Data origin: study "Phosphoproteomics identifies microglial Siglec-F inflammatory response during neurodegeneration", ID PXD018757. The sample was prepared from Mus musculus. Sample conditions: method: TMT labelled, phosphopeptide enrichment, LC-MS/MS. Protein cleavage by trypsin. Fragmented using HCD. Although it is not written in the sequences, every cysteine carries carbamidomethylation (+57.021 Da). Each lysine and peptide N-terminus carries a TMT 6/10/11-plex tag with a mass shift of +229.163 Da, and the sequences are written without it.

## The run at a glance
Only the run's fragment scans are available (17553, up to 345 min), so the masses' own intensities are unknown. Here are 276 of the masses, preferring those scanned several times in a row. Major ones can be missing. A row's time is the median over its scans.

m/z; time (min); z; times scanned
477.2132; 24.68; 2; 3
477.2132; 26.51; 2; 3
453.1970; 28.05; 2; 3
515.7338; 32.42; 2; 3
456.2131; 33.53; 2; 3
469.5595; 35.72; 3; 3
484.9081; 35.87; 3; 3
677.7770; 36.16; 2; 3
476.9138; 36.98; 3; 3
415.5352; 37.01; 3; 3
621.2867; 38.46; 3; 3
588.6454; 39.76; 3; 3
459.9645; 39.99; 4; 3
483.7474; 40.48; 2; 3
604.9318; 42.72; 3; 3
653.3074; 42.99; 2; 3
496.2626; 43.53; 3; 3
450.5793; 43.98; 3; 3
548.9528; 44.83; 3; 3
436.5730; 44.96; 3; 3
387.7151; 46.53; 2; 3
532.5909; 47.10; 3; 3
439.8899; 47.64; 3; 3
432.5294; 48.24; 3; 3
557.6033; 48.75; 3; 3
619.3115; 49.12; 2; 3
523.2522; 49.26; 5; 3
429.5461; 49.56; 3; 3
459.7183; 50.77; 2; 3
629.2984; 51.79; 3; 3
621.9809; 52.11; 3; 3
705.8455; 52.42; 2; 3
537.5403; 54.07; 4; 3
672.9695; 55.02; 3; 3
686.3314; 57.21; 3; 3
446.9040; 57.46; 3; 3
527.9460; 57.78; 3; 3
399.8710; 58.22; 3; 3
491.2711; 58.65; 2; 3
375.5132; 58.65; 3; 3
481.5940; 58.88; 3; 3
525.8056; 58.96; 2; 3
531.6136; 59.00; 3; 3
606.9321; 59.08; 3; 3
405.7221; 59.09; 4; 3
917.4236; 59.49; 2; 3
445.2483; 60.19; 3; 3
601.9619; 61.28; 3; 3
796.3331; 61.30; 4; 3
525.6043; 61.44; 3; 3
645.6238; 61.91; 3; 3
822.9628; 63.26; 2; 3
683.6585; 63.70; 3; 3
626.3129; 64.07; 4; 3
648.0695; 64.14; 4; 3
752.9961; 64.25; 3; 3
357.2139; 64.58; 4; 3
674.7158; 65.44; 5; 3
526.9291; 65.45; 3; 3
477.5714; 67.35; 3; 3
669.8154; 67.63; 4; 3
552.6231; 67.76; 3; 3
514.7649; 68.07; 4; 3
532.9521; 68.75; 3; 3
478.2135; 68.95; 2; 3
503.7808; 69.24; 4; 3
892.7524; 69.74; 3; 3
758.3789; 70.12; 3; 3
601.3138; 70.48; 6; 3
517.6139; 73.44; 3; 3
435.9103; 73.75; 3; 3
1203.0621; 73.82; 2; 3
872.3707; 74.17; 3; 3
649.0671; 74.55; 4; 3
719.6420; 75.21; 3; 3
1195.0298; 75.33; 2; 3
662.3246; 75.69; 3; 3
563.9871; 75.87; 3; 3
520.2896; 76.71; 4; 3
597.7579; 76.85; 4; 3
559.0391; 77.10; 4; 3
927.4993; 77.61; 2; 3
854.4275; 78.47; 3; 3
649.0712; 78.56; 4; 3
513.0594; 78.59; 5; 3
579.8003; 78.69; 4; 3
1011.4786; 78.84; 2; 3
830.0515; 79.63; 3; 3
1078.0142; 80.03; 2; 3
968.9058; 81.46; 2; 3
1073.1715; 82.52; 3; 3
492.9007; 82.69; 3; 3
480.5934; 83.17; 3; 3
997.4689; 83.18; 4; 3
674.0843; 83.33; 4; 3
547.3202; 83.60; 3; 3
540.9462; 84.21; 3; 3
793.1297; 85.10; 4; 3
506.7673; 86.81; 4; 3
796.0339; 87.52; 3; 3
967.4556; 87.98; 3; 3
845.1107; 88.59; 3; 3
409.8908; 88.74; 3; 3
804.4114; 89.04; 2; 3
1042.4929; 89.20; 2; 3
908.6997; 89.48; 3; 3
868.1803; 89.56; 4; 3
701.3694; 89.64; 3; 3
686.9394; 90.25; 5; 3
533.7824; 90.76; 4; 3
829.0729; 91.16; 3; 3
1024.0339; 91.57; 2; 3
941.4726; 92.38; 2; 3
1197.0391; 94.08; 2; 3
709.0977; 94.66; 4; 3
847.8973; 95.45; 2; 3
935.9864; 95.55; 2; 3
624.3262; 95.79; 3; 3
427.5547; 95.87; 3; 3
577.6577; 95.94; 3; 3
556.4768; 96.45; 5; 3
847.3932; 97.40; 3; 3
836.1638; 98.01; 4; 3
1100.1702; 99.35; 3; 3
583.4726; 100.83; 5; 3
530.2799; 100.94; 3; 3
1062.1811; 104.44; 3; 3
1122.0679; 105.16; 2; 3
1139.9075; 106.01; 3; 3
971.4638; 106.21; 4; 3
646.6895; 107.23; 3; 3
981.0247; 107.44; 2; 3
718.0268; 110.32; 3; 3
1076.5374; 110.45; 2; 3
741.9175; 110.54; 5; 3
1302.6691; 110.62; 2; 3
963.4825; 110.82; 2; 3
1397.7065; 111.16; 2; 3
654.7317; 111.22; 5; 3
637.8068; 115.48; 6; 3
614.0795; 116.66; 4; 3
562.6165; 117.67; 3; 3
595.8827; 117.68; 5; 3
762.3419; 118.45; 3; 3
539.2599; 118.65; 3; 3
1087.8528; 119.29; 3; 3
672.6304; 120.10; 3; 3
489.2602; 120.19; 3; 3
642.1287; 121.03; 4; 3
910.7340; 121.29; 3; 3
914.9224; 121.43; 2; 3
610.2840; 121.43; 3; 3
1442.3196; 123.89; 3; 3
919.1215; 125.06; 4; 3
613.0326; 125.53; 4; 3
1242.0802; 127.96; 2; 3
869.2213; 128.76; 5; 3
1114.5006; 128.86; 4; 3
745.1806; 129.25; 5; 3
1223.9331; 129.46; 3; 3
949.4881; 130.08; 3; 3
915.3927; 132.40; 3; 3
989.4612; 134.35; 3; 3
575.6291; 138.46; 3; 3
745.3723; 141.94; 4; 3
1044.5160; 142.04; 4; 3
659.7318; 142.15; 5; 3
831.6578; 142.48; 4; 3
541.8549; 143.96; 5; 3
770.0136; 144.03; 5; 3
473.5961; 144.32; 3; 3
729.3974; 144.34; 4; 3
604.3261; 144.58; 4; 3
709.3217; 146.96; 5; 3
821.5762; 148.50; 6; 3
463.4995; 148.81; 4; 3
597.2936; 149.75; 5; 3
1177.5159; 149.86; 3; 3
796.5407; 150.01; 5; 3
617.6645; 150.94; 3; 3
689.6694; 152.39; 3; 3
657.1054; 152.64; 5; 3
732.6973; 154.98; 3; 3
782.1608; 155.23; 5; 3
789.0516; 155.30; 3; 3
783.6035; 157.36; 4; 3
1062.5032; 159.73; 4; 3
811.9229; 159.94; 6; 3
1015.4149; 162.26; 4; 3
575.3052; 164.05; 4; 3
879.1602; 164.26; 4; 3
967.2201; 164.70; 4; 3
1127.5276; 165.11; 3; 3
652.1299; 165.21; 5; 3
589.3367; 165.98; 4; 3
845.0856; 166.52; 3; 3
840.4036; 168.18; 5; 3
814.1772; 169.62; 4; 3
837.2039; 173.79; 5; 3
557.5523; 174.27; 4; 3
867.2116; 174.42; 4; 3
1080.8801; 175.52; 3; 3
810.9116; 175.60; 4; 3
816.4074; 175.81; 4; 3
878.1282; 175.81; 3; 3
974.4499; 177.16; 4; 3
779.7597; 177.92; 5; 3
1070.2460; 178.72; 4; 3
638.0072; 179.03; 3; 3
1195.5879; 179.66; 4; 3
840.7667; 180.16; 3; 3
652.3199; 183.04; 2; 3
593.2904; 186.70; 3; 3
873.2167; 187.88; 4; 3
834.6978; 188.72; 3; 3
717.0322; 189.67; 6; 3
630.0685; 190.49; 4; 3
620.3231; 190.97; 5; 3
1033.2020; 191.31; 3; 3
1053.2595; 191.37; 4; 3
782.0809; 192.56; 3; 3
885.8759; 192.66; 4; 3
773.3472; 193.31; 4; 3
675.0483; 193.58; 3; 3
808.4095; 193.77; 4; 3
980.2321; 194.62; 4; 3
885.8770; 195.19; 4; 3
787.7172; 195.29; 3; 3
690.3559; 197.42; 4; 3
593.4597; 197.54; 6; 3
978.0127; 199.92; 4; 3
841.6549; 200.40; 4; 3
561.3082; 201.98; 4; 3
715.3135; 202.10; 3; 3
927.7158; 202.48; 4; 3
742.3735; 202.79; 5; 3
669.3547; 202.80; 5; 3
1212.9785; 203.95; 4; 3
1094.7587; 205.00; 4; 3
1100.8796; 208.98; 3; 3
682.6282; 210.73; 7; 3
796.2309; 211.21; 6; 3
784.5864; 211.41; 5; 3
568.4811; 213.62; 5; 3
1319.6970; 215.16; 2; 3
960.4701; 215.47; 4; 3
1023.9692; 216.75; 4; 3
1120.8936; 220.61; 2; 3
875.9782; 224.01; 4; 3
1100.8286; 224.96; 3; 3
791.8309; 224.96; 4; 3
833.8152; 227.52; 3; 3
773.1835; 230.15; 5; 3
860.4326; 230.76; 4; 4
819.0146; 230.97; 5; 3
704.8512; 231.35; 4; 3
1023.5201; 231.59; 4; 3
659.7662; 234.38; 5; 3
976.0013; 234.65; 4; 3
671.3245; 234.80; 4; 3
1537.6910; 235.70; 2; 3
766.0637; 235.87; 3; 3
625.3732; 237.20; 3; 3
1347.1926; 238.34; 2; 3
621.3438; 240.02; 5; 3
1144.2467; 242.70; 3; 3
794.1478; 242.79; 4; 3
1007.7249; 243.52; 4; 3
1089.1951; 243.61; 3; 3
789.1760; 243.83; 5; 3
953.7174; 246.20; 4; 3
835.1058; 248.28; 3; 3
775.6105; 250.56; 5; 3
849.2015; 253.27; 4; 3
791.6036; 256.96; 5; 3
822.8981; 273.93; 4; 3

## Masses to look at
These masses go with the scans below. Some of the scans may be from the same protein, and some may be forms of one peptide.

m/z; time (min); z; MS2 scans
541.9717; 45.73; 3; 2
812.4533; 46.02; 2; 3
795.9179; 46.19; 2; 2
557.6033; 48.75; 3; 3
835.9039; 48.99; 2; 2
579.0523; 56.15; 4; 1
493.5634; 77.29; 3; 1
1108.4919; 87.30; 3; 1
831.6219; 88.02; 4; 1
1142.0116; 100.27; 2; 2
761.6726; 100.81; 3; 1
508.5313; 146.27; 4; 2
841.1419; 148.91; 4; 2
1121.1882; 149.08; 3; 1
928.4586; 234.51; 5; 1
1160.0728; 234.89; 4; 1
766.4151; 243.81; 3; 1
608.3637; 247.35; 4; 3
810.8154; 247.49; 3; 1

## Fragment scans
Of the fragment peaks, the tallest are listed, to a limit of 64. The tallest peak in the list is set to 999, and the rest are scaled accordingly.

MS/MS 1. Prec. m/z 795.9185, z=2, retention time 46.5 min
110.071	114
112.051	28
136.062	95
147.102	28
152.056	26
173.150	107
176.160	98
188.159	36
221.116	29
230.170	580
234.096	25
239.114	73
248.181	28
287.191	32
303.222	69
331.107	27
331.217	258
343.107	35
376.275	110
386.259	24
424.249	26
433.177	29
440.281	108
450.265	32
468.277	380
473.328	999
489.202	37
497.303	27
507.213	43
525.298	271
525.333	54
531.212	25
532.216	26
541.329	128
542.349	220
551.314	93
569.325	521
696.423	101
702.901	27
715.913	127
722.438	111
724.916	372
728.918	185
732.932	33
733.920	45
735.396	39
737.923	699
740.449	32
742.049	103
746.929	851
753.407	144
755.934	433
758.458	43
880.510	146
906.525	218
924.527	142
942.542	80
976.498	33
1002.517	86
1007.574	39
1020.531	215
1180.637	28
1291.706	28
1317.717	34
Peak assignments: 110.071 = imm H | 230.170 = tag ion | 239.114 = internal HT | 303.222 = a1 | 331.217 = b1 | 376.275 = y1 | 440.281 = a2 | 450.265 = b2-H2O | 468.277 = b2 | 473.328 = y2 | 541.329 = a3 | 542.349 = y3-H3PO4 | 551.314 = b3-H2O | 569.325 = b3 | 735.396 = b5-H2O | 740.449 = y5-H3PO4 | 746.929 = prec-H3PO4²⁺ | 753.407 = b5 | 924.527 = y7-H3PO4 | 1020.531 = b8-H3PO4
Best hit: THTPSPTS(+79.97)PK - 95%
Source protein: Adenylyl cyclase-associated protein 2 (Cap2, Q9CYT6)

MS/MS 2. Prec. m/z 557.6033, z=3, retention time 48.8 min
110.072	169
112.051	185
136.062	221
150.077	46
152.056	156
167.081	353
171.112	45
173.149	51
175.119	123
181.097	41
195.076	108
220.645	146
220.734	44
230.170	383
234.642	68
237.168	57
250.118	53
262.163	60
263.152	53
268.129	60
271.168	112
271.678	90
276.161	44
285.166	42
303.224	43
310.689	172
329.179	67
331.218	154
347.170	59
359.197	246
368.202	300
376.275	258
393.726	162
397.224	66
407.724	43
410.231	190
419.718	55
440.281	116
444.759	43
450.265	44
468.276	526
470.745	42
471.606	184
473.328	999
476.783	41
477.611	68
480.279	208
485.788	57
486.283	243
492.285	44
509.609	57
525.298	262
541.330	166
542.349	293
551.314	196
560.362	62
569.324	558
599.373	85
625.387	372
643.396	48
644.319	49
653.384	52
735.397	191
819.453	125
Relative to scan 1, this peptide measures about 79.97 Da heavier. Recurring here: scan 1's b1, b2, b3, y1 and y2.
Peak assignments: 110.072 = imm H | 230.170 = tag ion | 234.642 = b2²⁺ | 237.168 = y2²⁺ | 271.678 = y3-H3PO4²⁺ | 276.161 = b3-H2O²⁺ | 285.166 = b3²⁺ | 303.224 = a1 | 331.218 = b1 | 368.202 = b5-H3PO4²⁺ | 376.275 = y1 | 419.718 = y5²⁺ | 440.281 = a2 | 450.265 = b2-H2O | 468.276 = b2 | 473.328 = y2 | 541.330 = a3 | 542.349 = y3-H3PO4 | 551.314 = b3-H2O | 569.324 = b3 | 643.396 = y4-H3PO4 | 735.397 = b5-H3PO4
Best hit: THTPS(+79.97)PTS(+79.97)PK - 90% or THTPS(+79.97)PT(+79.97)SPK - 5%
The fragments leave the site open.
Source protein: Adenylyl cyclase-associated protein 2 (Cap2, Q9CYT6)

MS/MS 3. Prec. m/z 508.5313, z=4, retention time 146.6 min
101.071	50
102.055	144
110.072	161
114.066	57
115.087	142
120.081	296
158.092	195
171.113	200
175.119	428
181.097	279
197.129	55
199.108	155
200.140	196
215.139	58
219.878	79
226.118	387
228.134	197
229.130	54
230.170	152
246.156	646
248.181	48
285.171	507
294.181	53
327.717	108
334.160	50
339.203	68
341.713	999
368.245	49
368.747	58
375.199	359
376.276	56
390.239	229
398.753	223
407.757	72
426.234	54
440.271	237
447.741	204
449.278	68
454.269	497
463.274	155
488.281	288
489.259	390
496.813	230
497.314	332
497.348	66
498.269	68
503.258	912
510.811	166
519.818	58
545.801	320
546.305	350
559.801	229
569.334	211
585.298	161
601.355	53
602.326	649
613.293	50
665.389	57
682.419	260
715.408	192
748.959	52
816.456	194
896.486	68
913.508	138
Peak assignments: 101.071 = imm Q | 102.055 = imm E | 158.092 = y1-NH3 | 171.113 = internal PT-CO | 175.119 = y1 | 181.097 = internal PT-H2O | 197.129 = internal TL-H2O | 199.108 = internal PT | 200.140 = internal LN-CO | 215.139 = internal TL | 226.118 = internal PQ | 228.134 = internal LN | 229.130 = y2-NH3 | 230.170 = tag ion | 246.156 = y2 | 285.171 = b3-H3PO4²⁺ | 334.160 = b3²⁺ | 339.203 = internal LPQ | 341.713 = b4-H3PO4²⁺ | 375.199 = y3 | 390.239 = b5-H3PO4²⁺ | 426.234 = internal PTLN | 454.269 = b6-H3PO4²⁺ | 488.281 = y4 | 503.258 = b6²⁺ | 510.811 = b7-H3PO4²⁺ | 559.801 = b7²⁺ | 569.334 = b3-H3PO4 | 585.298 = y5-NH3 | 602.326 = y5 | 682.419 = b4-H3PO4 | 715.408 = y6 | 816.456 = y7 | 896.486 = y8-NH3 | 913.508 = y8
Best hit: RNS(+79.97)LPQIPTLNLEAR - 99%
Source protein: Protein-tyrosine kinase 2-beta (Ptk2b, Q9QVP9)

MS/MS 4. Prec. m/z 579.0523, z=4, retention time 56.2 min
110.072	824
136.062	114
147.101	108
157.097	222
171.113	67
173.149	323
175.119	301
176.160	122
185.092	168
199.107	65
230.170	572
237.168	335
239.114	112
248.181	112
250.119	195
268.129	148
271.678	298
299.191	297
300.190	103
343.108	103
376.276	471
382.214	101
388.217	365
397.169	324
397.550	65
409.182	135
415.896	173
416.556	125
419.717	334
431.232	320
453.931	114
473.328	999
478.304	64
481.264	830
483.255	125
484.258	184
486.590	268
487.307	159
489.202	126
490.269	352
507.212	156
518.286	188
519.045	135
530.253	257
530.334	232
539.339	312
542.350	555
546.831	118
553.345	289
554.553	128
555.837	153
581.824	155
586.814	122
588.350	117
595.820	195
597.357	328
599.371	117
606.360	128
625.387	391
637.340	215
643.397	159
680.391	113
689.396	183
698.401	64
Against scan 2, this peptide measures about 642.39 Da heavier. Shared peaks include scan 2's y1, y2, y2²⁺ and y5²⁺.
Peak assignments: 110.072 = imm H | 157.097 = internal PS-CO | 171.113 = internal PT-CO | 185.092 = internal PS | 199.107 = internal PT | 230.170 = tag ion | 237.168 = y2²⁺ | 239.114 = internal TH | 271.678 = y3-H3PO4²⁺ | 376.276 = y1 | 397.169 = b1 | 397.550 = b6³⁺ | 419.717 = y5²⁺ | 431.232 = b7³⁺ | 473.328 = y2 | 478.304 = b5-H3PO4²⁺ | 518.286 = b5-H2O²⁺ | 542.350 = y3-H3PO4 | 546.831 = b6-H3PO4²⁺ | 554.553 = prec-H3PO4⁴⁺ | 581.824 = y9-H3PO4²⁺ | 586.814 = b6-H2O²⁺ | 595.820 = b6²⁺ | 597.357 = b7-H3PO4²⁺ | 637.340 = b7-H2O²⁺ | 643.397 = y4-H3PO4 | 689.396 = b9-H3PO4²⁺
Best hit: S(+79.97)PTKTHTPSPTS(+79.97)PK - 98%
Source protein: Adenylyl cyclase-associated protein 2 (Cap2, Q9CYT6)

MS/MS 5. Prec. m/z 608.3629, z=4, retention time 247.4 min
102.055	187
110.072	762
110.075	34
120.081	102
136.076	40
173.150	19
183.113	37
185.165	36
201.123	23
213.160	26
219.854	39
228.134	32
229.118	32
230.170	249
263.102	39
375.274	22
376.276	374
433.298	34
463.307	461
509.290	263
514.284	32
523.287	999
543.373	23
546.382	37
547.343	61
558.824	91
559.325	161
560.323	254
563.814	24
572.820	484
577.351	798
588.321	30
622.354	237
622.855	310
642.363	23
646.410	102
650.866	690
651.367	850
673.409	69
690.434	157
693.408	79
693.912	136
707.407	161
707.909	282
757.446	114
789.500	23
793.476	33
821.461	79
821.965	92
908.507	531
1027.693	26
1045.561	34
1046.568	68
Peak assignments: 102.055 = imm E | 110.072 = imm H | 120.081 = imm F | 185.165 = internal LV-CO | 201.123 = internal VE-CO | 213.160 = internal LV | 228.134 = internal IN | 229.118 = internal VE | 230.170 = tag ion | 263.102 = internal FD | 376.276 = y1 | 463.307 = y2 | 514.284 = b7-H2O²⁺ | 523.287 = b7²⁺ | 547.343 = b3 | 560.323 = y3-NH3 | 563.814 = b8-H2O²⁺ | 572.820 = b8²⁺ | 577.351 = y3 | 622.354 = b9²⁺ | 622.855 = b9²⁺ M+1 | 646.410 = b4 | 650.866 = b10²⁺ | 651.367 = b10²⁺ M+1 | 673.409 = y4-NH3 | 690.434 = y4 | 707.407 = b11²⁺ | 789.500 = y5 | 793.476 = b5 | 821.461 = b13²⁺ | 821.965 = b13²⁺ M+1 | 908.507 = b6 | 1045.561 = b7
Best hit: FGLVFDHVVGIVEVINSK - 99%
Source protein: Adenylyl cyclase-associated protein 2 (Cap2, Q9CYT6)

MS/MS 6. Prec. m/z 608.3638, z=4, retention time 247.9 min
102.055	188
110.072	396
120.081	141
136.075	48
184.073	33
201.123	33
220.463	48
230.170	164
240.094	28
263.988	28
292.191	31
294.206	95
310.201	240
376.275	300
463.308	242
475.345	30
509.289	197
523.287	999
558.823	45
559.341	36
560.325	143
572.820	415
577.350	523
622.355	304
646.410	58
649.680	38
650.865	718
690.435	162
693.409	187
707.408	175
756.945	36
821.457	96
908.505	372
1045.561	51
The same precursor as scan 5. The peaks in common include that scan's b9²⁺, b10²⁺, b11²⁺, b13²⁺, y1, y2, y3 and y4.
Peak assignments: 102.055 = imm E | 110.072 = imm H | 120.081 = imm F | 230.170 = tag ion | 376.275 = y1 | 463.308 = y2 | 523.287 = b7²⁺ | 559.341 = y3-H2O | 560.325 = y3-NH3 | 572.820 = b8²⁺ | 577.350 = y3 | 622.355 = b9²⁺ | 646.410 = b4 | 650.865 = b10²⁺ | 690.435 = y4 | 707.408 = b11²⁺ | 756.945 = b12²⁺ | 821.457 = b13²⁺ | 908.505 = b6 | 1045.561 = b7
Best hit: FGLVFDHVVGIVEVINSK - 99%
Source protein: Adenylyl cyclase-associated protein 2 (Cap2, Q9CYT6)

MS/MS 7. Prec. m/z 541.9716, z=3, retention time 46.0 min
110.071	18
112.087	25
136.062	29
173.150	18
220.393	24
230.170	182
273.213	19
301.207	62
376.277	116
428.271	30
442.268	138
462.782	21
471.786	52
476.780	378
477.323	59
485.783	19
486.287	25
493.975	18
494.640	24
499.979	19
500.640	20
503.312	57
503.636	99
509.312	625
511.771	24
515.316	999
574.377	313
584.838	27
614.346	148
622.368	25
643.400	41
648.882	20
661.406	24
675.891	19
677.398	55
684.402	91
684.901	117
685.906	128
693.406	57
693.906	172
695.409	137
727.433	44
Peak assignments: 112.087 = imm R-NH3 | 230.170 = tag ion | 273.213 = a1 | 301.207 = b1 | 376.277 = y1 | 442.268 = b6²⁺ | 476.780 = b7-H3PO4²⁺ | 477.323 = y2 | 486.287 = b3 | 509.312 = prec-H3PO4³⁺ | 574.377 = y3 | 614.346 = b4 | 643.400 = y4-H3PO4 | 727.433 = b5
Best hit: AQGQIRS(+79.97)PTK - 99%
Source protein: Adenylyl cyclase-associated protein 2 (Cap2, Q9CYT6)

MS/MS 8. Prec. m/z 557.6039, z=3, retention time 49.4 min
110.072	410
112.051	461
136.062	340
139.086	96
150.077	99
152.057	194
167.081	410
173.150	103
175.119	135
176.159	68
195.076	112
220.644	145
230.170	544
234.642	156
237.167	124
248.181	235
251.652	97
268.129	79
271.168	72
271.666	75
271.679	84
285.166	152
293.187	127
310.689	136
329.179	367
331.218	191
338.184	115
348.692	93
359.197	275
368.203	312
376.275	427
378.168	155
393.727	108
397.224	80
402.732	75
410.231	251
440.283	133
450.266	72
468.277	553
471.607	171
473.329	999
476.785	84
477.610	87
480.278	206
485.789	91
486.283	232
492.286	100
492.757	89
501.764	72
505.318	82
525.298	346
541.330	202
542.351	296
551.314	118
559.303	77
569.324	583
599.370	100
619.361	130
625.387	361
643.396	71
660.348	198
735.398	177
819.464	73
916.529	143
The same precursor as scan 2. Shared peaks include that scan's b1, b2, b2²⁺, b3, b3²⁺, y1, y2 and y2²⁺.
Peak assignments: 110.072 = imm H | 230.170 = tag ion | 234.642 = b2²⁺ | 237.167 = y2²⁺ | 271.679 = y3-H3PO4²⁺ | 285.166 = b3²⁺ | 331.218 = b1 | 368.203 = b5-H3PO4²⁺ | 376.275 = y1 | 440.283 = a2 | 450.266 = b2-H2O | 468.277 = b2 | 473.329 = y2 | 541.330 = a3 | 542.351 = y3-H3PO4 | 551.314 = b3-H2O | 569.324 = b3 | 643.396 = y4-H3PO4 | 735.398 = b5-H3PO4
Best hit: THTPS(+79.97)PTS(+79.97)PK - 99%
Source protein: Adenylyl cyclase-associated protein 2 (Cap2, Q9CYT6)

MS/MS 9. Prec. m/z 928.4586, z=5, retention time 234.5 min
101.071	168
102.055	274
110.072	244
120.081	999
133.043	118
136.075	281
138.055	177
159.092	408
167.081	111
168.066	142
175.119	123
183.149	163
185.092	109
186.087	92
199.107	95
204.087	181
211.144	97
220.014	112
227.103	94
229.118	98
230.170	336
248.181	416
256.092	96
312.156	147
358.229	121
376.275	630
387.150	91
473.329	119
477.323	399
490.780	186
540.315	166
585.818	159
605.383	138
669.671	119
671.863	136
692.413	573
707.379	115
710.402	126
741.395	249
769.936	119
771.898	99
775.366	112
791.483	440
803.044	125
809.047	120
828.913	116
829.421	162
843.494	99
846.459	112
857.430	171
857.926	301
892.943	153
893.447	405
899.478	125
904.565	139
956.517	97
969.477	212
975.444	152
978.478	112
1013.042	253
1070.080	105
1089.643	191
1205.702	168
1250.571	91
Peak assignments: 101.071 = imm Q | 102.055 = imm E | 110.072 = imm H | 120.081 = imm F | 133.043 = imm C(cam) | 230.170 = tag ion | 358.229 = b1 | 376.275 = y1 | 387.150 = internal PSSD | 477.323 = y2 | 490.780 = b6²⁺ | 540.315 = b7²⁺ | 605.383 = y3 | 692.413 = y4 | 791.483 = y5 | 828.913 = b12²⁺ | 829.421 = b12²⁺ M+1 | 843.494 = b5 | 857.430 = b13²⁺ | 857.926 = b13²⁺ M+1 | 892.943 = b14²⁺ | 893.447 = b14²⁺ M+1 | 904.565 = y6 | 1089.643 = y8
Best hit: QPLQFHVFDAEDGATS(+79.97)PSSDTFLGSTECTLGQIVSQTK with an M+1 precursor - 40% or QPLQFHVFDAEDGATSPSS(+79.97)DTFLGSTECTLGQIVSQTK with an M+1 precursor - 10% or QPLQFHVFDAEDGATSPSSDTFLGS(+79.97)TECTLGQIVSQTK with an M+1 precursor - 10% or QPLQFHVFDAEDGATSPS(+79.97)SDTFLGSTECTLGQIVSQTK with an M+1 precursor - 10% or something else - 30%
The fragments leave the site open.
Source protein: Copine-6 (Cpne6, Q9Z140), if the peptide is right

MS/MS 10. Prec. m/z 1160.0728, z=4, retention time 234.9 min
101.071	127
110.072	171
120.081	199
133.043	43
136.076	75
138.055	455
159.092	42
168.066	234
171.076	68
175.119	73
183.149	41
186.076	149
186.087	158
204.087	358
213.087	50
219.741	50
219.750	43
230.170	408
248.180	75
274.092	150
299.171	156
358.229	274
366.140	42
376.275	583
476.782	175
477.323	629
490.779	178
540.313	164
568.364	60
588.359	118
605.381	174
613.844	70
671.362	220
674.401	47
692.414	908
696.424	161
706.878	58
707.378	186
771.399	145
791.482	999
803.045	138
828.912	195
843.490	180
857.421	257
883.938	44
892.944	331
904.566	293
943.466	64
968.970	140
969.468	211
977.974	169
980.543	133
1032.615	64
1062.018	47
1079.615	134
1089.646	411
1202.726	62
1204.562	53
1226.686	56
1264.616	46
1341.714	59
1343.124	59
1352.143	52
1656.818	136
Peak assignments: 101.071 = imm Q | 110.072 = imm H | 120.081 = imm F | 133.043 = imm C(cam) | 186.087 = internal GQ | 230.170 = tag ion | 299.171 = internal LGQ | 358.229 = b1 | 376.275 = y1 | 477.323 = y2 | 490.779 = b6²⁺ | 540.313 = b7²⁺ | 568.364 = b3 | 588.359 = y3-NH3 | 605.381 = y3 | 613.844 = b8²⁺ | 671.362 = b9²⁺ | 674.401 = y4-H2O | 692.414 = y4 | 696.424 = b4 | 706.878 = b10²⁺ | 771.399 = b11²⁺ | 791.482 = y5 | 828.912 = b12²⁺ | 843.490 = b5 | 857.421 = b13²⁺ | 883.938 = b14-H2O²⁺ | 892.944 = b14²⁺ | 904.566 = y6 | 943.466 = b15²⁺ | 977.974 = b16-H3PO4²⁺ | 980.543 = b6 | 1032.615 = y7 | 1079.615 = b7 | 1089.646 = y8 | 1202.726 = y9 | 1226.686 = b8 | 1341.714 = b9 | 1656.818 = b12
Best hit: QPLQFHVFDAEDGATS(+79.97)PSSDTFLGSTECTLGQIVSQTK - 75% or QPLQFHVFDAEDGATSPSS(+79.97)DTFLGSTECTLGQIVSQTK - 5% or QPLQFHVFDAEDGATSPSSDTFLGS(+79.97)TECTLGQIVSQTK - 5% or something else - 15%
The fragments leave the site open.
Source protein: Copine-6 (Cpne6, Q9Z140)

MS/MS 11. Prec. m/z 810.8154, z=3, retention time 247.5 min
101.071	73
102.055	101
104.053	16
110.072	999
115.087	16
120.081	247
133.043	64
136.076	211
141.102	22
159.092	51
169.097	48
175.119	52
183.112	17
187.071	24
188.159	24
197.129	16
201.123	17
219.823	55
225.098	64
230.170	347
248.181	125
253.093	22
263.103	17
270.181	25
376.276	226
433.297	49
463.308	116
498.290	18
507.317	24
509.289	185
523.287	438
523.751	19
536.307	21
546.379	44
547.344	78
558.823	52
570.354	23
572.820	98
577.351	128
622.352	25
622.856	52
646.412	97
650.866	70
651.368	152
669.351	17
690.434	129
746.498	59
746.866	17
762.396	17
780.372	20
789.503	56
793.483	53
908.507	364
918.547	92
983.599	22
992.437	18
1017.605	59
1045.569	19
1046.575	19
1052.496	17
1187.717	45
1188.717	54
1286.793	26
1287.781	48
The same neutral mass as scan 6, at another charge and at about the same time. Shared peaks include that scan's b7²⁺, b8²⁺, b9²⁺, b10²⁺, y1, y2, y3 and y4.
Peak assignments: 102.055 = imm E | 110.072 = imm H | 120.081 = imm F | 225.098 = internal DH-CO | 230.170 = tag ion | 253.093 = internal DH | 263.103 = internal FD | 270.181 = internal GLV | 376.276 = y1 | 463.308 = y2 | 523.287 = b7²⁺ | 547.344 = b3 | 572.820 = b8²⁺ | 577.351 = y3 | 622.352 = b9²⁺ | 646.412 = b4 | 650.866 = b10²⁺ | 690.434 = y4 | 789.503 = y5 | 793.483 = b5 | 908.507 = b6 | 918.547 = y6 | 1017.605 = y7 | 1045.569 = b7 | 1046.575 = b7 M+1 | 1187.717 = y9 | 1188.717 = y9 M+1 | 1286.793 = y10
Best hit: FGLVFDHVVGIVEVINSK - 99%
Source protein: Adenylyl cyclase-associated protein 2 (Cap2, Q9CYT6)

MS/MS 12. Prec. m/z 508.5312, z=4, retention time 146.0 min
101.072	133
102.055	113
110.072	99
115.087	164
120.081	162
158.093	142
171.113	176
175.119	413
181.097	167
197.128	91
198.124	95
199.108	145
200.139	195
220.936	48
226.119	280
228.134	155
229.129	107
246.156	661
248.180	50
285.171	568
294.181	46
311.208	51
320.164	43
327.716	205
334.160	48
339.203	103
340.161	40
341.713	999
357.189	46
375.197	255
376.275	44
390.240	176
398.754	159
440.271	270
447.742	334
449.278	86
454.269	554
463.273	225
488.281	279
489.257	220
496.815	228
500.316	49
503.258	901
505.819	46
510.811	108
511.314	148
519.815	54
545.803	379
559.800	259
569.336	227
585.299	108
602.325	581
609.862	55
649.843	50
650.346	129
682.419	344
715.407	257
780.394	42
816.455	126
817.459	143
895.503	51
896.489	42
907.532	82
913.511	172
Same precursor as scan 3. The peaks in common include scan 3's y1, y2, y3, y4, y5, y6, y7 and y8.
Peak assignments: 101.072 = imm Q | 102.055 = imm E | 158.093 = y1-NH3 | 171.113 = internal PT-CO | 175.119 = y1 | 181.097 = internal PT-H2O | 198.124 = internal PQ-CO | 199.108 = internal PT | 200.139 = internal LN-CO | 226.119 = internal PQ | 228.134 = internal LN | 229.129 = y2-NH3 | 246.156 = y2 | 285.171 = b3-H3PO4²⁺ | 334.160 = b3²⁺ | 339.203 = internal LPQ | 341.713 = b4-H3PO4²⁺ | 357.189 = y3-H2O | 375.197 = y3 | 390.240 = b5-H3PO4²⁺ | 454.269 = b6-H3PO4²⁺ | 488.281 = y4 | 500.316 = b2 | 503.258 = b6²⁺ | 510.811 = b7-H3PO4²⁺ | 559.800 = b7²⁺ | 569.336 = b3-H3PO4 | 585.299 = y5-NH3 | 602.325 = y5 | 609.862 = b9-H3PO4²⁺ | 649.843 = b9-H2O²⁺ | 682.419 = b4-H3PO4 | 715.407 = y6 | 780.394 = b4 | 816.455 = y7 | 895.503 = y8-H2O | 896.489 = y8-NH3 | 907.532 = b6-H3PO4 | 913.511 = y8
Best hit: RNS(+79.97)LPQIPTLNLEAR - 99%
Source protein: Protein-tyrosine kinase 2-beta (Ptk2b, Q9QVP9)

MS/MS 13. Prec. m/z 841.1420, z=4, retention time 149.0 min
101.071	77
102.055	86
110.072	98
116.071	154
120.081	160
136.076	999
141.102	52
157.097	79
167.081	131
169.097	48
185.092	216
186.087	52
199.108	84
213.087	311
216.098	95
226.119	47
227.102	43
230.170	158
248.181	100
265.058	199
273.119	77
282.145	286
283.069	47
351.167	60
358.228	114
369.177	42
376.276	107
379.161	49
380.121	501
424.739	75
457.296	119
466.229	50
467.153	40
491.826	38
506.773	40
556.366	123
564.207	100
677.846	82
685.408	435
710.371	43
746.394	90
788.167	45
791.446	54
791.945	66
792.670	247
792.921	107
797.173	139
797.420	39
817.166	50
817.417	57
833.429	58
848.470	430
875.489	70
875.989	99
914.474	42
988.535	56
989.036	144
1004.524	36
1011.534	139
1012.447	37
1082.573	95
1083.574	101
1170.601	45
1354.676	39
Peak assignments: 101.071 = imm Q | 102.055 = imm E | 116.071 = y1 | 136.076 = imm Y | 141.102 = internal AP-CO | 169.097 = internal AP | 185.092 = y2-H3PO4 | 186.087 = internal QG | 199.108 = internal TP | 216.098 = internal SQ | 226.119 = internal PGA | 230.170 = tag ion | 265.058 = y2-H2O | 273.119 = internal SQG | 282.145 = y3-H3PO4 | 283.069 = y2 | 358.228 = b1 | 369.177 = y4-H3PO4 | 380.121 = y3 | 457.296 = b2 | 466.229 = y5-H3PO4 | 467.153 = y4 | 556.366 = b3 | 564.207 = y5 | 685.408 = b4 | 848.470 = b5 | 1011.534 = b6 | 1082.573 = b7 | 1083.574 = b7 M+1 | 1354.676 = b10
Best hit: QVVEYYASQGIS(+79.97)PGAPRPSTPAMTPSPS(+79.97)P - 55% or QVVEYYASQGISPGAPRPST(+79.97)PAMTPSPS(+79.97)P - 15% or QVVEYYASQGISPGAPRPSTPAMT(+79.97)PSPS(+79.97)P - 10% or QVVEYYASQGISPGAPRPS(+79.97)TPAMTPSPS(+79.97)P - 5%
The fragments leave the site open.
Source protein: Copine-6 (Cpne6, Q9Z140)

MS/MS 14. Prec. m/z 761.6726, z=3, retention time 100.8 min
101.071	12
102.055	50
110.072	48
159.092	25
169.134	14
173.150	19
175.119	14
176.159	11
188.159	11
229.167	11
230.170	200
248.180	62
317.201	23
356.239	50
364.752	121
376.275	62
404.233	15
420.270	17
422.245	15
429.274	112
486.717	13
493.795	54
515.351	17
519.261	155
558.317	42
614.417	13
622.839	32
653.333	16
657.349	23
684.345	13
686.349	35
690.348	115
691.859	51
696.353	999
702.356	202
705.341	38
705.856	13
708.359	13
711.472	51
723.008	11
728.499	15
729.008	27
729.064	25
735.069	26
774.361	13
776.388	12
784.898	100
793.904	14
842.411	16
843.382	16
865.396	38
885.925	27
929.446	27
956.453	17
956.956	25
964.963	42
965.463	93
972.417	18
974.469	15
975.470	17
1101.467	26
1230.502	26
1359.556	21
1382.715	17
Peak assignments: 102.055 = imm E | 159.092 = imm W | 230.170 = tag ion | 317.201 = b1 | 356.239 = y4-NH3²⁺ | 364.752 = y4²⁺ | 376.275 = y1 | 404.233 = b2 | 420.270 = y5-H2O²⁺ | 429.274 = y5²⁺ | 493.795 = y6²⁺ | 515.351 = y2-NH3 | 519.261 = b3 | 558.317 = y7²⁺ | 614.417 = y3-NH3 | 622.839 = y8²⁺ | 657.349 = y9-H3PO4²⁺ | 705.341 = b4 | 711.472 = y4-NH3 | 728.499 = y4 | 729.008 = prec-H3PO4³⁺ | 774.361 = b5-H3PO4
Best hit: SSDWS(+79.97)S(+79.97)EEEEPVRK - 99%
Source protein: Atlastin-1 (Atl1, Q8BH66)

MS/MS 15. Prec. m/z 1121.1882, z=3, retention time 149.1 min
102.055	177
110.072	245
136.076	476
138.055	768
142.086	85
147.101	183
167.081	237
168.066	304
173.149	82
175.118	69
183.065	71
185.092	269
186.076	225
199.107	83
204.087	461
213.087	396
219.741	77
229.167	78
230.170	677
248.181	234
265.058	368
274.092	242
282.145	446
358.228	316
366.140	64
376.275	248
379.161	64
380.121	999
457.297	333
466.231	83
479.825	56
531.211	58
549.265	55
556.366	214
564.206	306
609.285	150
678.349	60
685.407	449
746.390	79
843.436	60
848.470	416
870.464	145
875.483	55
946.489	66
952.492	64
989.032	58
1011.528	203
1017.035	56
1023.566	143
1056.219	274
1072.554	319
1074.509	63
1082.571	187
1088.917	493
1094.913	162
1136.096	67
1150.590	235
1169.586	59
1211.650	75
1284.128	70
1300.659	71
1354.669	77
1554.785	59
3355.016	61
Peak assignments: 102.055 = imm E | 136.076 = imm Y | 185.092 = y2-H3PO4 | 199.107 = internal TP | 230.170 = tag ion | 265.058 = y2-H2O | 282.145 = y3-H3PO4 | 358.228 = b1 | 380.121 = y3 | 457.297 = b2 | 466.231 = y5-H3PO4 | 556.366 = b3 | 564.206 = y5 | 685.407 = b4 | 848.470 = b5 | 1011.528 = b6 | 1017.035 = b17²⁺ | 1082.571 = b7 | 1150.590 = b20-H3PO4²⁺ | 1554.785 = b12
Best hit: QVVEYYASQGISPGAPRPST(+79.97)PAMTPSPS(+79.97)P - 55% or QVVEYYASQGISPGAPRPS(+79.97)TPAMTPSPS(+79.97)P - 30% or QVVEYYASQGISPGAPRPSTPAMT(+79.97)PSPS(+79.97)P - 10%
The fragments leave the site open.
Source protein: Copine-6 (Cpne6, Q9Z140)

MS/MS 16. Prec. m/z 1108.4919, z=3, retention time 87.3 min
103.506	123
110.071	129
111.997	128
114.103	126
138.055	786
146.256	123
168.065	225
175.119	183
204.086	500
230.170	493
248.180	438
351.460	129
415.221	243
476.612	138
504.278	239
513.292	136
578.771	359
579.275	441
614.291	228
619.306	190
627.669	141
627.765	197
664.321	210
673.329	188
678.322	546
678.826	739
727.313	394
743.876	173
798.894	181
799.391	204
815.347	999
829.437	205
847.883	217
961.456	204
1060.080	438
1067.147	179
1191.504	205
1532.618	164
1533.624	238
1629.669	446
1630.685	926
Peak assignments: 175.119 = y1 | 230.170 = tag ion | 415.221 = b6-H3PO4²⁺ | 504.278 = y4 | 578.771 = b9-H3PO4²⁺ | 579.275 = b9-H3PO4²⁺ M+1 | 614.291 = b10-H3PO4²⁺ | 619.306 = y5 | 627.765 = b9²⁺ | 678.322 = b11-H3PO4²⁺ | 678.826 = b11-H3PO4²⁺ M+1 | 727.313 = b11²⁺ | 798.894 = b13-H3PO4²⁺ | 799.391 = b13-H3PO4²⁺ M+1 | 815.347 = y14²⁺ | 829.437 = b6-H3PO4 | 847.883 = b13²⁺ | 961.456 = y8 | 1191.504 = y10 | 1532.618 = y13 | 1533.624 = y13 M+1 | 1629.669 = y14
Best hit: TSRGS(+79.97)EPDDAQLQPPEDDDVNEDTVER - 40% or TS(+79.97)RGSEPDDAQLQPPEDDDVNEDTVER - 25% or T(+79.97)SRGSEPDDAQLQPPEDDDVNEDTVER - 20%
The fragments leave the site open.
Source protein: RELT-like protein 2 (Rell2, Q8BRJ3)

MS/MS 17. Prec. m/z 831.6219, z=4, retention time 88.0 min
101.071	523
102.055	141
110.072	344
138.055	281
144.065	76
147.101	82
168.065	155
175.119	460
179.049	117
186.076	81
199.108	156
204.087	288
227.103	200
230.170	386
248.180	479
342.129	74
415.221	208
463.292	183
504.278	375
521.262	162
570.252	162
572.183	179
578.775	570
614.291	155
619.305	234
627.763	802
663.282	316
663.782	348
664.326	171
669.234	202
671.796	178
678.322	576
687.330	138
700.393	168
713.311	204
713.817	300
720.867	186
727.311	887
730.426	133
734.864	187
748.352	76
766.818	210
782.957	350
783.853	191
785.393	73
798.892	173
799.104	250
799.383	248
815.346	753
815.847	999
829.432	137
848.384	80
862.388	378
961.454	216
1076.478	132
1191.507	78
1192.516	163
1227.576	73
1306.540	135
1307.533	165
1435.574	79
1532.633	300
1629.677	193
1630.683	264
Peak assignments: 101.071 = imm Q | 102.055 = imm E | 175.119 = y1 | 199.108 = internal EP-CO | 227.103 = internal EP | 230.170 = tag ion | 342.129 = internal EPD | 415.221 = b6-H3PO4²⁺ | 504.278 = y4 | 521.262 = b8-H3PO4²⁺ | 570.252 = b8²⁺ | 572.183 = internal PEDDD | 578.775 = b9-H3PO4²⁺ | 614.291 = b10-H3PO4²⁺ | 619.305 = y5 | 627.763 = b9²⁺ | 663.282 = b10²⁺ | 663.782 = b10²⁺ M+1 | 669.234 = internal PPEDDD | 678.322 = b11-H3PO4²⁺ | 700.393 = b5-H3PO4 | 727.311 = b11²⁺ | 734.864 = b12-H3PO4²⁺ | 748.352 = y6 | 766.818 = y13²⁺ | 783.853 = b12²⁺ | 798.892 = b13-H3PO4²⁺ | 815.346 = y14²⁺ | 815.847 = y14²⁺ M+1 | 829.432 = b6-H3PO4 | 862.388 = y7 | 961.454 = y8 | 1076.478 = y9 | 1191.507 = y10 | 1227.576 = b10-H3PO4 | 1306.540 = y11 | 1307.533 = b10-H2O | 1435.574 = y12 | 1532.633 = y13 | 1629.677 = y14 | 1630.683 = y14 M+1
Best hit: T(+79.97)SRGSEPDDAQLQPPEDDDVNEDTVER - 45% or TSRGS(+79.97)EPDDAQLQPPEDDDVNEDTVER - 25% or TS(+79.97)RGSEPDDAQLQPPEDDDVNEDTVER - 25%
The fragments leave the site open.
Source protein: RELT-like protein 2 (Rell2, Q8BRJ3)

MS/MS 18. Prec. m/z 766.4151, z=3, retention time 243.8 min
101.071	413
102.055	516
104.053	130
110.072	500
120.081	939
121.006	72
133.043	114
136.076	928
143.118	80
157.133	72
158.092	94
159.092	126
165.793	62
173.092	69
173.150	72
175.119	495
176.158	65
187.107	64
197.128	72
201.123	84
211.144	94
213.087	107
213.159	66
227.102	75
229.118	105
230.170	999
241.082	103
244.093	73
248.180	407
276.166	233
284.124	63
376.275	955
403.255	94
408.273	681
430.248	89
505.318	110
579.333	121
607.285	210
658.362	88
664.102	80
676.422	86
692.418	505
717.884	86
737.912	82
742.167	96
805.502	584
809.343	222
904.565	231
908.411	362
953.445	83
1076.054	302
Peak assignments: 102.055 = imm E | 104.053 = imm M | 136.076 = imm Y | 158.092 = y1-NH3 | 175.119 = y1 | 230.170 = tag ion | 276.166 = y2 | 579.333 = b3 | 607.285 = y5 | 692.418 = b4 | 805.502 = b5 | 809.343 = y7 | 904.565 = b6 | 908.411 = y8
Best hit: YSVLLVLTDGVVSDMAETR - 99%
Source protein: Copine-6 (Cpne6, Q9Z140)

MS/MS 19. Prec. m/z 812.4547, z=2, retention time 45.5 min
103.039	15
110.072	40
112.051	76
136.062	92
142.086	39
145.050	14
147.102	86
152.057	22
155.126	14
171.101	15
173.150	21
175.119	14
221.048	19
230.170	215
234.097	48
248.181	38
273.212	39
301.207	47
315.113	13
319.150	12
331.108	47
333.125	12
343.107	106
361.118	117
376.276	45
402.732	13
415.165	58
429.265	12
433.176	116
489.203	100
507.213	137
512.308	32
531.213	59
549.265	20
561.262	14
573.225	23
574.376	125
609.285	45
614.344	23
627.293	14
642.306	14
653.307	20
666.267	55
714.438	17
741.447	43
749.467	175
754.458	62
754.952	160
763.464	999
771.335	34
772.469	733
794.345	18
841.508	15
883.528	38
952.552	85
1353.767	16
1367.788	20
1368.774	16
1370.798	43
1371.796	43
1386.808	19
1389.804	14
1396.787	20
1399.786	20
Same neutral mass as scan 7, in a different charge state. Shared peaks include that scan's b1, b4, y1 and y3.
Peak assignments: 230.170 = tag ion | 273.212 = a1 | 301.207 = b1 | 376.276 = y1 | 429.265 = b2 | 574.376 = y3 | 614.344 = b4 | 763.464 = prec-H3PO4²⁺ | 883.528 = b6 | 952.552 = b7-H3PO4
Best hit: AQGQIRS(+79.97)PTK - 99%
Source protein: Adenylyl cyclase-associated protein 2 (Cap2, Q9CYT6)

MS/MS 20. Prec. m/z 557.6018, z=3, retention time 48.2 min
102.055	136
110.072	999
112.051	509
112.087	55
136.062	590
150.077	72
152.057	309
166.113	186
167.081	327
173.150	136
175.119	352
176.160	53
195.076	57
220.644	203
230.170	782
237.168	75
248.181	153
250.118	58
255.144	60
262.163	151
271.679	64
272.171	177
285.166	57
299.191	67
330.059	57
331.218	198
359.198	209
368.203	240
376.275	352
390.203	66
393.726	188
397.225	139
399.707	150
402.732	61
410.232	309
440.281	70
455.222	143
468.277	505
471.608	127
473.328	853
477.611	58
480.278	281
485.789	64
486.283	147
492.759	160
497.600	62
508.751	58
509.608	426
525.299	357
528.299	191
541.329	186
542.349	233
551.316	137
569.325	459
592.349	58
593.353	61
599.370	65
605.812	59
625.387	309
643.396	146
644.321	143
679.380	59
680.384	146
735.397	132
Same precursor as scan 2. Shared peaks include that scan's b1, b2, b3, b3²⁺, y1, y2 and y2²⁺.
Peak assignments: 110.072 = imm H | 230.170 = tag ion | 237.168 = y2²⁺ | 271.679 = y3-H3PO4²⁺ | 285.166 = b3²⁺ | 331.218 = b1 | 368.203 = b5-H3PO4²⁺ | 376.275 = y1 | 440.281 = a2 | 468.277 = b2 | 473.328 = y2 | 541.329 = a3 | 542.349 = y3-H3PO4 | 551.316 = b3-H2O | 569.325 = b3 | 643.396 = y4-H3PO4 | 735.397 = b5-H3PO4
Best hit: THTPS(+79.97)PTS(+79.97)PK - 98%
Source protein: Adenylyl cyclase-associated protein 2 (Cap2, Q9CYT6)

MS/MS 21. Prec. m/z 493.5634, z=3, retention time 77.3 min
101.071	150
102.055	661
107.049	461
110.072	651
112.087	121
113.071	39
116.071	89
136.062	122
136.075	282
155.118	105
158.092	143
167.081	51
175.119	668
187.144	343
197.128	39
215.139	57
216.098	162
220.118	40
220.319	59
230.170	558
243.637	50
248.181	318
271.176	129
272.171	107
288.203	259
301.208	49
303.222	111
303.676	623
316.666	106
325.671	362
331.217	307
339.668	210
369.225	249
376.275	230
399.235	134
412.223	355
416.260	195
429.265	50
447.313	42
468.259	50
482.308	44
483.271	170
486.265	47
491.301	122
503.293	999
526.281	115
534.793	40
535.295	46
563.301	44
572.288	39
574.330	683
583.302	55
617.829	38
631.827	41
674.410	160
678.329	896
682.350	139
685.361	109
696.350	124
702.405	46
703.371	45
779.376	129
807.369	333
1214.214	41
Peak assignments: 101.071 = imm Q | 102.055 = imm E | 112.087 = imm R-NH3 | 136.075 = imm Y | 158.092 = y1-NH3 | 175.119 = y1 | 216.098 = internal SQ | 230.170 = tag ion | 243.637 = y4-NH3²⁺ | 271.176 = y2-NH3 | 288.203 = y2 | 303.222 = a1 | 331.217 = b1 | 399.235 = y3-NH3 | 416.260 = y3 | 486.265 = y4-NH3 | 503.293 = y4 | 563.301 = b3-H3PO4 | 574.330 = y5 | 678.329 = b4-H3PO4 | 685.361 = y6-H2O | 703.371 = y6 | 807.369 = b5-H3PO4
Best hit: TYS(+79.97)DEASQLR - 99%
Source protein: Rab11 family-interacting protein 5 (Rab11fip5, Q8R361)

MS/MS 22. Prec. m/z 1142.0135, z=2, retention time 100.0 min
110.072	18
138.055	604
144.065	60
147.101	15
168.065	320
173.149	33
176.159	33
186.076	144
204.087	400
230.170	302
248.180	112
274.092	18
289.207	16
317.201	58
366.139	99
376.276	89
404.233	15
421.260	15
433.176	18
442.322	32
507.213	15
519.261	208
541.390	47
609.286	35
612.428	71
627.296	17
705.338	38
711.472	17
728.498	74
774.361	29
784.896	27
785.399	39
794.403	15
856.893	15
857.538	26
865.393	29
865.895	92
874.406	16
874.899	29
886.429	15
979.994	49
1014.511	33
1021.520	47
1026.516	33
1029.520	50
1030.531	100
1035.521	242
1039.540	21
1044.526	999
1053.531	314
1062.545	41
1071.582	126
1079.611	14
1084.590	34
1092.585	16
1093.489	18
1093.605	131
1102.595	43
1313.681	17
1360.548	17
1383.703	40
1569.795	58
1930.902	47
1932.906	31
Same neutral mass as scan 14, in a different charge state. The peaks in common include that scan's b1, b2, b3, b4, y1 and y4.
Peak assignments: 230.170 = tag ion | 289.207 = a1 | 317.201 = b1 | 376.276 = y1 | 404.233 = b2 | 519.261 = b3 | 705.338 = b4 | 711.472 = y4-NH3 | 728.498 = y4 | 774.361 = b5-H3PO4 | 857.538 = y5 | 1313.681 = y9-H3PO4
Best hit: SSDWS(+79.97)S(+79.97)EEEEPVRK - 90%
Source protein: Atlastin-1 (Atl1, Q8BH66)

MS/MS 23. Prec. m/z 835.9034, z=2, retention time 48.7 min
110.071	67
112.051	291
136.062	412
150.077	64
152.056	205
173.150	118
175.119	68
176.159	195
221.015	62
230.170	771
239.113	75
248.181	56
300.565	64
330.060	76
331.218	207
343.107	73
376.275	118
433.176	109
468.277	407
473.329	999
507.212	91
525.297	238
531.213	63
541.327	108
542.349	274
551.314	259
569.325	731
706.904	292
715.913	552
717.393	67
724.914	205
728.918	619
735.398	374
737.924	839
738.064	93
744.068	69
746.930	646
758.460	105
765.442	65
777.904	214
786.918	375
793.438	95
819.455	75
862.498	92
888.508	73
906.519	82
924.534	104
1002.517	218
Same neutral mass as scan 8, at another charge. Shared peaks include scan 8's b1, b2, b3, y1 and y2.
Peak assignments: 110.071 = imm H | 230.170 = tag ion | 331.218 = b1 | 376.275 = y1 | 468.277 = b2 | 473.329 = y2 | 541.327 = a3 | 542.349 = y3-H3PO4 | 551.314 = b3-H2O | 569.325 = b3 | 735.398 = b5-H3PO4 | 786.918 = prec-H3PO4²⁺
Best hit: THTPS(+79.97)PTS(+79.97)PK - 60% or THT(+79.97)PSPTS(+79.97)PK - 30% or THTPSPT(+79.97)S(+79.97)PK - 5%
The fragments leave the site open.
Source protein: Adenylyl cyclase-associated protein 2 (Cap2, Q9CYT6)

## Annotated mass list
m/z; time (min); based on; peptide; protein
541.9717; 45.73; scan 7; AQGQIRS(+79.97)PTK; Cap2
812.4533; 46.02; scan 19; AQGQIRS(+79.97)PTK; Cap2
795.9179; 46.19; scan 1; THTPSPTS(+79.97)PK; Cap2
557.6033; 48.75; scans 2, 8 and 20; THTPS(+79.97)PTS(+79.97)PK; Cap2
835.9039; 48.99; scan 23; THTPS(+79.97)PTS(+79.97)PK (site uncertain); Cap2
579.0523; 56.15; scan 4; S(+79.97)PTKTHTPSPTS(+79.97)PK; Cap2
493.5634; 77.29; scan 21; TYS(+79.97)DEASQLR; Rab11fip5
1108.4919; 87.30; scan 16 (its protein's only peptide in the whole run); TSRGS(+79.97)EPDDAQLQPPEDDDVNEDTVER (site uncertain); Rell2 (rests on one peptide)
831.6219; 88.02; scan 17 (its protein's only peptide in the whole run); T(+79.97)SRGSEPDDAQLQPPEDDDVNEDTVER (site uncertain); Rell2 (rests on one peptide)
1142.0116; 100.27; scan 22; SSDWS(+79.97)S(+79.97)EEEEPVRK; Atl1
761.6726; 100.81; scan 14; SSDWS(+79.97)S(+79.97)EEEEPVRK; Atl1
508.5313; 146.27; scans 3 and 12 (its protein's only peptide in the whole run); RNS(+79.97)LPQIPTLNLEAR; Ptk2b (rests on one peptide)
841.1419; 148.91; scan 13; QVVEYYASQGIS(+79.97)PGAPRPSTPAMTPSPS(+79.97)P (site uncertain); Cpne6
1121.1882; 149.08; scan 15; QVVEYYASQGISPGAPRPST(+79.97)PAMTPSPS(+79.97)P (site uncertain); Cpne6
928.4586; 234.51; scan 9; QPLQFHVFDAEDGATS(+79.97)PSSDTFLGSTECTLGQIVSQTK with an M+1 precursor (only a guess); Cpne6, if the peptide is right
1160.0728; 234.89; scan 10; QPLQFHVFDAEDGATS(+79.97)PSSDTFLGSTECTLGQIVSQTK (site uncertain); Cpne6
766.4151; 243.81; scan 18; YSVLLVLTDGVVSDMAETR; Cpne6
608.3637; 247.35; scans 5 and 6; FGLVFDHVVGIVEVINSK; Cap2
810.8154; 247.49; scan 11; FGLVFDHVVGIVEVINSK; Cap2

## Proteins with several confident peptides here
- Scans 1, 2, 4, 5, 6, 7, 8, 11, 19, 20 and 23: 4 peptides of Adenylyl cyclase-associated protein 2 (Cap2, Q9CYT6). These scans cover residues 294-313 and 380-397 of its 476 residues.
- Scans 10, 13, 15 and 18: 3 peptides of Copine-6 (Cpne6, Q9Z140). These scans cover residues 85-122, 435-453 and 529-557 of its 557 residues. Scan 9 may belong here too.